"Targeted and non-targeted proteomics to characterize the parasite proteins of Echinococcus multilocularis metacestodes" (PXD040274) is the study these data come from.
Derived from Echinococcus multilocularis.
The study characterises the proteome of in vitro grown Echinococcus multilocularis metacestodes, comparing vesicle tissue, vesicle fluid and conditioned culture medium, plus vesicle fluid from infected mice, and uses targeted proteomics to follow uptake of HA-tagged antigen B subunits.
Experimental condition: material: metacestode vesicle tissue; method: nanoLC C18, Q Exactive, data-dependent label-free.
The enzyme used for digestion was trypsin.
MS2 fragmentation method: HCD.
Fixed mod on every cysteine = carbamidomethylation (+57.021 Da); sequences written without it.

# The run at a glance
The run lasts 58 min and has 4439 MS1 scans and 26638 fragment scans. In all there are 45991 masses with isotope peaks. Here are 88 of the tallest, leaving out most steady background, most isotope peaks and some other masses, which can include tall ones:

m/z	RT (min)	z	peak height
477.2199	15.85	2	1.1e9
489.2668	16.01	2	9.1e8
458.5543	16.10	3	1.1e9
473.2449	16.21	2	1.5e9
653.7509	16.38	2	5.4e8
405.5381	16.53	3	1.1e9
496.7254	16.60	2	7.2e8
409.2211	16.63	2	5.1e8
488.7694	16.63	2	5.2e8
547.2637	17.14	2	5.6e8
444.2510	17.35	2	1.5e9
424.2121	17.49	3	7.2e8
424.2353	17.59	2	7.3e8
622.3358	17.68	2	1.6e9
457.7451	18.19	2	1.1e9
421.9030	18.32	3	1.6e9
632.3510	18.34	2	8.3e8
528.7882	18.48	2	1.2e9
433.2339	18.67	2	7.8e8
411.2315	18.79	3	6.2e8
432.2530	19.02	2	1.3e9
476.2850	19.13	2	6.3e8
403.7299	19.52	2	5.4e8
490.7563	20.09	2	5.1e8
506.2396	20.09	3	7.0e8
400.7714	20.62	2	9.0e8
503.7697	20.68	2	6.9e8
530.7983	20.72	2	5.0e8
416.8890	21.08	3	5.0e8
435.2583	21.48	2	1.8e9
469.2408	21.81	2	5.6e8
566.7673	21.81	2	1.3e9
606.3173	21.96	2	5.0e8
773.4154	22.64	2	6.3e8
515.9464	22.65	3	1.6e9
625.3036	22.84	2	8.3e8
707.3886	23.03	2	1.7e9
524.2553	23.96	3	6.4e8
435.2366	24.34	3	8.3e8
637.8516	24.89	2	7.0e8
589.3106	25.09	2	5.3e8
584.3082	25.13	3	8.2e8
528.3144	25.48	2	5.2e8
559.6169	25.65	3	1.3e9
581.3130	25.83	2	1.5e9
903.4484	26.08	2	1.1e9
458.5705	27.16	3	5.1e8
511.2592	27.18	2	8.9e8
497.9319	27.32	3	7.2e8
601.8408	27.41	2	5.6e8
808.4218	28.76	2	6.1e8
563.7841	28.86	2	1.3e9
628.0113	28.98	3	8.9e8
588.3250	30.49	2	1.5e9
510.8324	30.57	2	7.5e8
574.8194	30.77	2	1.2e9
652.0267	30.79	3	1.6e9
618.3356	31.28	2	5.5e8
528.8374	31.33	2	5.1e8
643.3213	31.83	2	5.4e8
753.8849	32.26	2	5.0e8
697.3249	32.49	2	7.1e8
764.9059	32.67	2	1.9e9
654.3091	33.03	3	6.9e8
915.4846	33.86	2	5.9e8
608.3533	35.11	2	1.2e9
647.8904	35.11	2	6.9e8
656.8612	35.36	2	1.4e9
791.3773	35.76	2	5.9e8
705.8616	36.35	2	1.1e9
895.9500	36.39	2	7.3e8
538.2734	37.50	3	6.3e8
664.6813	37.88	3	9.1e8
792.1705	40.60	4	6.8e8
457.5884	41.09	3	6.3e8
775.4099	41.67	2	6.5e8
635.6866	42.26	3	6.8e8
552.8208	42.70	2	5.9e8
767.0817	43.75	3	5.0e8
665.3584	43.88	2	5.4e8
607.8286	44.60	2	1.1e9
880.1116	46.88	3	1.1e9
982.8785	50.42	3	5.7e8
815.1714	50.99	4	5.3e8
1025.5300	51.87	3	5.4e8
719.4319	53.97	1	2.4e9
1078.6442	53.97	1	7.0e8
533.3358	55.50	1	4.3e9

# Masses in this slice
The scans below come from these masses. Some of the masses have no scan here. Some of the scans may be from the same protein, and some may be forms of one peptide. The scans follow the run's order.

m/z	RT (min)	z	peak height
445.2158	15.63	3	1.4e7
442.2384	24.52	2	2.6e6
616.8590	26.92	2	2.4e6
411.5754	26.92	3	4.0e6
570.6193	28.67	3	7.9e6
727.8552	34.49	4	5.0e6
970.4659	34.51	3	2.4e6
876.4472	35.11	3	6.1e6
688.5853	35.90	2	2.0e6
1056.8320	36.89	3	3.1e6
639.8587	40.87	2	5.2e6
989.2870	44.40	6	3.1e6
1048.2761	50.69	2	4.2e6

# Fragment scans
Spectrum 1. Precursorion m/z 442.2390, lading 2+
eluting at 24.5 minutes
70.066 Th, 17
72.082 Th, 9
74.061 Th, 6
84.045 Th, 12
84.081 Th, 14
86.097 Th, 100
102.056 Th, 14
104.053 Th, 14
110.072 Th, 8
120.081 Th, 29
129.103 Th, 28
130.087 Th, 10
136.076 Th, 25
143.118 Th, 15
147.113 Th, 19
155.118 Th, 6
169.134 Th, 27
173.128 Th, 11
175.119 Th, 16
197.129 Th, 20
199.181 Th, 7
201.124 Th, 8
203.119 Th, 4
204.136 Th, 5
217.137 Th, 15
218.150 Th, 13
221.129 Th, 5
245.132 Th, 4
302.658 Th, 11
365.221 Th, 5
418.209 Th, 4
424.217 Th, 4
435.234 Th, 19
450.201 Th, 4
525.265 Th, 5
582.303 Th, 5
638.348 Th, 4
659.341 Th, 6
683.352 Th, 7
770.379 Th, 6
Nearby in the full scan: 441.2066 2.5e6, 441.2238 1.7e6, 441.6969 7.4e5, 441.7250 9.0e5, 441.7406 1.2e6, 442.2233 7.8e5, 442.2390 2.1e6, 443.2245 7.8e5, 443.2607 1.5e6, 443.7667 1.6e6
Putative peptide: LSTFPYR, probability 99%
Annotated peaks:
70.066 → imm P
74.061 → imm T
86.097 → imm L/I
120.081 → imm F
136.076 → imm Y
173.128 → a2
175.119 → y1
201.124 → b2
418.209 → y3-NH3
435.234 → y3
582.303 → y4
683.352 → y5
770.379 → y6

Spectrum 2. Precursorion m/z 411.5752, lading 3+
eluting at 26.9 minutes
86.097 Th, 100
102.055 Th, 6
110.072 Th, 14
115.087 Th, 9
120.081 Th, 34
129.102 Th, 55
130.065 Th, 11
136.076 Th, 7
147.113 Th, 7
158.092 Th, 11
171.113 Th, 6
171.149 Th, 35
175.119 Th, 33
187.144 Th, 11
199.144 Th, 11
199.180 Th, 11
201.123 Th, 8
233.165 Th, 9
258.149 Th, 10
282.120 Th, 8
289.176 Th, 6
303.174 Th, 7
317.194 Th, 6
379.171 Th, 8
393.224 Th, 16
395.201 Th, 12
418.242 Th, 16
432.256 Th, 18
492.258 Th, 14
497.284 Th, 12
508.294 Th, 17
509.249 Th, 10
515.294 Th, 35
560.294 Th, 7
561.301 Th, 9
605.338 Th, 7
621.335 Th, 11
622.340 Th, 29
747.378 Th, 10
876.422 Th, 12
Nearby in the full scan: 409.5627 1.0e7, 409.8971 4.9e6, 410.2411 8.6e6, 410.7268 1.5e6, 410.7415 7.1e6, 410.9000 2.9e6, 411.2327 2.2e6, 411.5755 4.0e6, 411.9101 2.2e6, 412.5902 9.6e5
Putative peptide: SGHLLPLPTAAR, probability 99%
Annotated peaks:
86.097 → imm L/I
110.072 → imm H
158.092 → y1-NH3
175.119 → y1
258.149 → y5++
282.120 → b3
303.174 → b6++
317.194 → y3
395.201 → b4
418.242 → y4
497.284 → y5-H2O
508.294 → b5
515.294 → y5
605.338 → b6

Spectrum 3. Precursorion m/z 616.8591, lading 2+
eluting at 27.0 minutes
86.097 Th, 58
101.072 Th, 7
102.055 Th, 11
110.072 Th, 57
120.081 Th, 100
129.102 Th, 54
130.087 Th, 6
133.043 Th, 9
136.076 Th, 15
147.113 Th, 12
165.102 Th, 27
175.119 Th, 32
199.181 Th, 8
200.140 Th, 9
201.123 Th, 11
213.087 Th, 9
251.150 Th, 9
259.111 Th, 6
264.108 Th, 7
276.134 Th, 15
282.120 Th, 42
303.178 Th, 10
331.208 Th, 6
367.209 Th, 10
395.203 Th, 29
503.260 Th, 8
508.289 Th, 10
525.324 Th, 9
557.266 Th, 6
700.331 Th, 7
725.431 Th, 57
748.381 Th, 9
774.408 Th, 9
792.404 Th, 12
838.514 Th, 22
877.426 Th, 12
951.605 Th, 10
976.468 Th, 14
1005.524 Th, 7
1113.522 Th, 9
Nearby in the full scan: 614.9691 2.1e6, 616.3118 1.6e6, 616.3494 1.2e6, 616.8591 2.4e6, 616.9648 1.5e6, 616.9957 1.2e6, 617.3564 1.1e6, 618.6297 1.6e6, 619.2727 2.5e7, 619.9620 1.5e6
The same neutral mass as scan 2, at another charge and at about the same time. Shared peaks include scan 2's b3, b4, b5, b6++ and y1.
Putative peptide: SGHLLPLPTAAR, probability 90%
Annotated peaks:
86.097 → imm L/I
110.072 → imm H
175.119 → y1
251.150 → int. HL
264.108 → b3-H2O
282.120 → b3
303.178 → b6++
367.209 → a4
395.203 → b4
508.289 → b5
725.431 → y7
838.514 → y8
951.605 → y9

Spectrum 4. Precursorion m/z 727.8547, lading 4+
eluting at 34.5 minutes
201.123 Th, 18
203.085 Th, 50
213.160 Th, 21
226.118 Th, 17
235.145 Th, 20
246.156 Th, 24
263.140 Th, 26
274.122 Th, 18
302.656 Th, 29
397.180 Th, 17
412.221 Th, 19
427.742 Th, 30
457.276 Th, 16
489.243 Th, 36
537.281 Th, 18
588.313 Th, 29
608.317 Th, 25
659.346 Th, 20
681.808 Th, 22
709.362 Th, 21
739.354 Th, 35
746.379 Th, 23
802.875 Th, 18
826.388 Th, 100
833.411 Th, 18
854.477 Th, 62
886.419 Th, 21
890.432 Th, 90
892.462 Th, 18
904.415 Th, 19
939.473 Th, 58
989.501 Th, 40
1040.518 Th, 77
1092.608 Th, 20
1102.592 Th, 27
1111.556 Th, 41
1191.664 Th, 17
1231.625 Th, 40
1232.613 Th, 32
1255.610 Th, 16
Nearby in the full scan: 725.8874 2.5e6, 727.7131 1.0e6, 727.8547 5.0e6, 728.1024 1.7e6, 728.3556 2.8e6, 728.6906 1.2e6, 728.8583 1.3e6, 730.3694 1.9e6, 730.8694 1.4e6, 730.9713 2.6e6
Putative peptide: MAATAPLHEDNEFHIELVGSSAVNEAR, probability 90%
Annotated peaks:
203.085 → b2
246.156 → y2
274.122 → b3
489.243 → y4
588.313 → y5
659.346 → y6
746.379 → y7
833.411 → y8
890.432 → y9
989.501 → y10
1102.592 → y11
1231.625 → y12

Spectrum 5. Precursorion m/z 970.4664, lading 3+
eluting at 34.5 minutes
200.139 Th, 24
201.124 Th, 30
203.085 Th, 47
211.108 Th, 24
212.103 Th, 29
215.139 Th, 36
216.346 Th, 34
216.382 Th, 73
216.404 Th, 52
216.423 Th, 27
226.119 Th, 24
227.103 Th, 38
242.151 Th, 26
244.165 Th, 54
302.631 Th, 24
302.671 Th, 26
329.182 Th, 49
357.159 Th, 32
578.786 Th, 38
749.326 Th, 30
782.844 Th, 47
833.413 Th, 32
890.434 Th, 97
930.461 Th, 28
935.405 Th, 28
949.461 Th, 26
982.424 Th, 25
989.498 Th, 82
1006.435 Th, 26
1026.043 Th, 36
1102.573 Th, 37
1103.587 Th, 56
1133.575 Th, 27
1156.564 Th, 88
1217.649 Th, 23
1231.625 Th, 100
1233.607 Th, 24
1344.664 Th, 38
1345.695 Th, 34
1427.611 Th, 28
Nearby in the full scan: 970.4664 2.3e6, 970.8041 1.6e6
Putative peptide: MAATAPLHEDNEFHIELVGSSAVNEAR selected as M+1, probability 90%
Annotated peaks:
203.085 → b2
357.159 → b4-H2O
782.844 → b14++
833.413 → y8
890.434 → y9
989.498 → y10
1102.573 → y11
1231.625 → y12
1344.664 → y25-H2O++
1427.611 → b13

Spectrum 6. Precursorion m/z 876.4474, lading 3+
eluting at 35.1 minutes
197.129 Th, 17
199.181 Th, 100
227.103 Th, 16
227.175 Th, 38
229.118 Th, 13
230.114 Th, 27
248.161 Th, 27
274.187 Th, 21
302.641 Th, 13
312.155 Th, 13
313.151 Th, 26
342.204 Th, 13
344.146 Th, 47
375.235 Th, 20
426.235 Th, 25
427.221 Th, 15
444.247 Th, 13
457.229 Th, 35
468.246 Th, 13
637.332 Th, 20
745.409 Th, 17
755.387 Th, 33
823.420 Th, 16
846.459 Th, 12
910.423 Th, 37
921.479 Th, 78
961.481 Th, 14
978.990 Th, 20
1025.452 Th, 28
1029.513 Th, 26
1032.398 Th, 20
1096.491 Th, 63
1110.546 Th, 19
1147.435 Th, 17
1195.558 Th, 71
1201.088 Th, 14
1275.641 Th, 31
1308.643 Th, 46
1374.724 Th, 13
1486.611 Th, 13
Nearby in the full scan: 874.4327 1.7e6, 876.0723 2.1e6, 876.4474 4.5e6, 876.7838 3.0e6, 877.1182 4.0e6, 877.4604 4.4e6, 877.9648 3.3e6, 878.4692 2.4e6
Putative peptide: ILDDLTDPVAAEVGEKDTPTEAVTK, probability 99%
Annotated peaks:
197.129 → int. PV
199.181 → a2
227.175 → b2
229.118 → int. LD
248.161 → y2
312.155 → int. DPV
342.204 → b3
344.146 → int. LDD
427.221 → int. LTDP
457.229 → b4
468.246 → int. PVAAE
745.409 → y7
823.420 → y16++
846.459 → y8
921.479 → y18++
961.481 → y9
978.990 → y19++
1029.513 → y20++
1201.088 → y23++
1275.641 → y12
1374.724 → y13

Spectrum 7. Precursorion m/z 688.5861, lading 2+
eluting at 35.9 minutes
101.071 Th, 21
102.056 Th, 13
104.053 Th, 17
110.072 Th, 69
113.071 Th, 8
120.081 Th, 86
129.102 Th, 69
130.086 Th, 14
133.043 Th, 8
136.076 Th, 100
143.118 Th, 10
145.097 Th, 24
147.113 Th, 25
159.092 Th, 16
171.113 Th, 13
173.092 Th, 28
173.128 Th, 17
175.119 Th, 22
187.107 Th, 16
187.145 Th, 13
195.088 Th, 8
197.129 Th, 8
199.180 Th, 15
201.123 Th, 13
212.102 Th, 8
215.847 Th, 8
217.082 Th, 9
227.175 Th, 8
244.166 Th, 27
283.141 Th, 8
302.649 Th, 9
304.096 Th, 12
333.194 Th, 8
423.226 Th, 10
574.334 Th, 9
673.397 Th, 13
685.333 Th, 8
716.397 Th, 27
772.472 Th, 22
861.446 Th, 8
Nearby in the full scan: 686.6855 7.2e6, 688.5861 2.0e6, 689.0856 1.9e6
Putative peptide: no reliable match

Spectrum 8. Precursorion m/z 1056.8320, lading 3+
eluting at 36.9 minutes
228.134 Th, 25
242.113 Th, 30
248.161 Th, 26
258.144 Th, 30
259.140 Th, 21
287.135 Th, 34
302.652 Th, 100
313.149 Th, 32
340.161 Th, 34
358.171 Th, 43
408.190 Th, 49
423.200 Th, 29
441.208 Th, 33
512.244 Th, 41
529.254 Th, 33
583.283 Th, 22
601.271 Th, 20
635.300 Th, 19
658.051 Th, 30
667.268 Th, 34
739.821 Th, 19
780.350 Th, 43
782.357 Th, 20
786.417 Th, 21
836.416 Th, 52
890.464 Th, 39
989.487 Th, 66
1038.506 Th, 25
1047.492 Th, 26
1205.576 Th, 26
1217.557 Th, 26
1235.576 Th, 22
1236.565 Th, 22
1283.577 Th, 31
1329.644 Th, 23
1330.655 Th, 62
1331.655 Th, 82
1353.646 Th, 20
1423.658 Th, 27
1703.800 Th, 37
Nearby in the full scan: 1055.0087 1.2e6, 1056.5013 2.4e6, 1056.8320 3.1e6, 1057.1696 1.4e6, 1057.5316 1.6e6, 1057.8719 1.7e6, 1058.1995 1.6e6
Putative peptide: TGGAATAAPVETEEDTNKAFTDGPSLDELMK selected as M+2, probability 60%
Annotated peaks:
242.113 → int. GPS
287.135 → b4
340.161 → b5-H2O
358.171 → b5
441.208 → b6-H2O
512.244 → b7-H2O
583.283 → b8-H2O
635.300 → y5
989.487 → y9
1205.576 → y11
1283.577 → y23++
1423.658 → y13

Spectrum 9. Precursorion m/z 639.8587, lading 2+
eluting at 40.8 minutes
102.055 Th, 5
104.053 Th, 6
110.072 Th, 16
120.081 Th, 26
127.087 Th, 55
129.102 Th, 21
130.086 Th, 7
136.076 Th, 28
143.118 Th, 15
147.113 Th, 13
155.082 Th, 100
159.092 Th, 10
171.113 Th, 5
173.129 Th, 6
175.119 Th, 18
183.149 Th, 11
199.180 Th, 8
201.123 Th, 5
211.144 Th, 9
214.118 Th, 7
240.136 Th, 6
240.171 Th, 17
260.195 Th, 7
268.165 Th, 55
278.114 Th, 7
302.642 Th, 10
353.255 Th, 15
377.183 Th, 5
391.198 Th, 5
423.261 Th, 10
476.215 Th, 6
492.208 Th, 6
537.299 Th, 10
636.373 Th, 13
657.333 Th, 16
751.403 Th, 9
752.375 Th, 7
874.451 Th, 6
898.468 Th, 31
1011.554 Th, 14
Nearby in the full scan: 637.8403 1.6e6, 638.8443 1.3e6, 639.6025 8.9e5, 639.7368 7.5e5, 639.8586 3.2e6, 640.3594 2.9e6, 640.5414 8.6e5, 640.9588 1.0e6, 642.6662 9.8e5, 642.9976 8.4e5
Putative peptide: GPLIFDVNYLK, probability 99%
Annotated peaks:
120.081 → imm F
127.087 → a2
129.102 → y1-H2O
130.086 → y1-NH3
136.076 → imm Y
147.113 → y1
155.082 → b2
183.149 → int. PL-CO
211.144 → int. PL
214.118 → int. VN
240.171 → a3
260.195 → y2
268.165 → b3
278.114 → int. NY
377.183 → int. VNY
391.198 → int. NYL
423.261 → y3
476.215 → int. FDVN
492.208 → int. DVNY
537.299 → y4
636.373 → y5
751.403 → y6
898.468 → y7
1011.554 → y8

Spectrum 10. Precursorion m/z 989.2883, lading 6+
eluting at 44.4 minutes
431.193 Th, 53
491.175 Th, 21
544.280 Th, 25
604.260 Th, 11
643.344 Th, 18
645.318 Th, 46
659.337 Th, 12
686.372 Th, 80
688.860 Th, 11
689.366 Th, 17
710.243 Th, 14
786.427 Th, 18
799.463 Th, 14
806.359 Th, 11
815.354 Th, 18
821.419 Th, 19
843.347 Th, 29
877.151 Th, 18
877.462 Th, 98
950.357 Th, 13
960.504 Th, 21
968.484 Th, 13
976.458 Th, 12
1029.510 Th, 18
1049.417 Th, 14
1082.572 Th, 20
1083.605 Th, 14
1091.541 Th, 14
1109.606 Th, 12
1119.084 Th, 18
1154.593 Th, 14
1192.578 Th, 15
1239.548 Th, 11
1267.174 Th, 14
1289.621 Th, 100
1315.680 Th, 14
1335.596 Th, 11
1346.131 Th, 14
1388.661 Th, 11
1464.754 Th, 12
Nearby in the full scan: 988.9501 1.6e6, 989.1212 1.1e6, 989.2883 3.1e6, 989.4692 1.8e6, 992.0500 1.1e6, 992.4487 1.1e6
Putative peptide: no peptide assigned

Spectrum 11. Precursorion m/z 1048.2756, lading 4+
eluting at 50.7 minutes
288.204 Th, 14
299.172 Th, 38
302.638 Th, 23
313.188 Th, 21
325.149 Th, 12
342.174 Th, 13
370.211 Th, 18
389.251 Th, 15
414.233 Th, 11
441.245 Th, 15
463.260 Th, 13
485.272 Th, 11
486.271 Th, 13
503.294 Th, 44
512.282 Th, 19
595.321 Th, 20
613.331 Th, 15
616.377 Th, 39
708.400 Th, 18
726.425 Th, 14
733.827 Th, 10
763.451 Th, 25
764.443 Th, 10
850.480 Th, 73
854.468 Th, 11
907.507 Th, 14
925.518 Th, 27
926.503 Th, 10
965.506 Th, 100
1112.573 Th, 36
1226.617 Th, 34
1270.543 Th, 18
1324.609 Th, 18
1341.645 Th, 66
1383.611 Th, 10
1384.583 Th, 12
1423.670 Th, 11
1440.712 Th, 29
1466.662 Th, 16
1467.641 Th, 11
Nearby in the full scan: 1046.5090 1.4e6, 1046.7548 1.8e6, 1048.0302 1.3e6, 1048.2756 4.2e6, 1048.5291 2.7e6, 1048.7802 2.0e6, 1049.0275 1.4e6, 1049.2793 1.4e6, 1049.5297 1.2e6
Putative peptide: VQAAAATLQAINPDVNVESHNYDITLVDNFDSFLNTLR selected as M+1, probability 55%; or VQAAAATLQAIN[Deamidated]PDVNVESHNYDITLVDNFDSFLNTLR, probability 20%; or VQAAAATLQAINPDVN[Deamidated]VESHNYDITLVDNFDSFLNTLR, probability 15%; or VQAAAATLQAINPDVNVESHN[Deamidated]YDITLVDNFDSFLNTLR, probability 10%
Either deamidation, or the instrument picked a heavier isotope.
Annotated peaks under the best match:
288.204 → y2
299.172 → b3
313.188 → int. LQA
370.211 → b4
389.251 → y3
414.233 → int. ATLQ
441.245 → b5
486.271 → y4-NH3
503.294 → y4
512.282 → b6
595.321 → b7-H2O
613.331 → b7
616.377 → y5
708.400 → b8-H2O
763.451 → y6
850.480 → y7
854.468 → b9
907.507 → b10-H2O
925.518 → b10
965.506 → y8
1112.573 → y9
1226.617 → y10
1324.609 → y11-NH3
1341.645 → y11
1440.712 → y12

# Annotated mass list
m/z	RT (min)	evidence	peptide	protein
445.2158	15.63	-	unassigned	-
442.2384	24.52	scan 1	LSTFPYR	Mitochondrial ribosomal protein l24 (A0A087W183)
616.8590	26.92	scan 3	SGHLLPLPTAAR	Mitochondrial ribosomal protein l24 (A0A087W183)
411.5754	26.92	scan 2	SGHLLPLPTAAR	Mitochondrial ribosomal protein l24 (A0A087W183)
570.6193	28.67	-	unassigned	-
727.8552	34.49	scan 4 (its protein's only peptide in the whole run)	MAATAPLHEDNEFHIELVGSSAVNEAR	Ubiquitin-like modifier-activating enzyme 5 (A0A068XZ45) (rests on one peptide)
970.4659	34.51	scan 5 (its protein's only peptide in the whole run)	MAATAPLHEDNEFHIELVGSSAVNEAR selected as M+1	Ubiquitin-like modifier-activating enzyme 5 (A0A068XZ45) (rests on one peptide)
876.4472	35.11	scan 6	ILDDLTDPVAAEVGEKDTPTEAVTK	Mitochondrial ribosomal protein l24 (A0A087W183)
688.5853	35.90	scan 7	unassigned	-
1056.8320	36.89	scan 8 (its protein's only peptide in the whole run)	TGGAATAAPVETEEDTNKAFTDGPSLDELMK selected as M+2 (uncertain)	Ubiquitin-like modifier-activating enzyme 5 (A0A068XZ45), if the peptide is right (rests on one peptide)
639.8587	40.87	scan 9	GPLIFDVNYLK	Mitochondrial ribosomal protein l24 (A0A087W183)
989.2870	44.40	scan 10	unassigned	-
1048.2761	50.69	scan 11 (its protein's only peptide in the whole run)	VQAAAATLQAINPDVNVESHNYDITLVDNFDSFLNTLR selected as M+1 (uncertain)	Ubiquitin-like modifier-activating enzyme 5 (A0A068XZ45) (rests on one peptide)

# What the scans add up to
- Scans 1, 2, 3, 6 and 9: 4 peptides of Mitochondrial ribosomal protein l24 (EmuJ_000214800, A0A087W183). These scans cover residues 76-82, 155-165 and 200-236 of its 272 residues.
- Scans 4, 5 and 11: 2 peptides of Ubiquitin-like modifier-activating enzyme 5 (EmuJ_000471100, A0A068XZ45). These scans cover residues 119-156 and 337-363 of its 399 residues. Scan 8 may belong here too.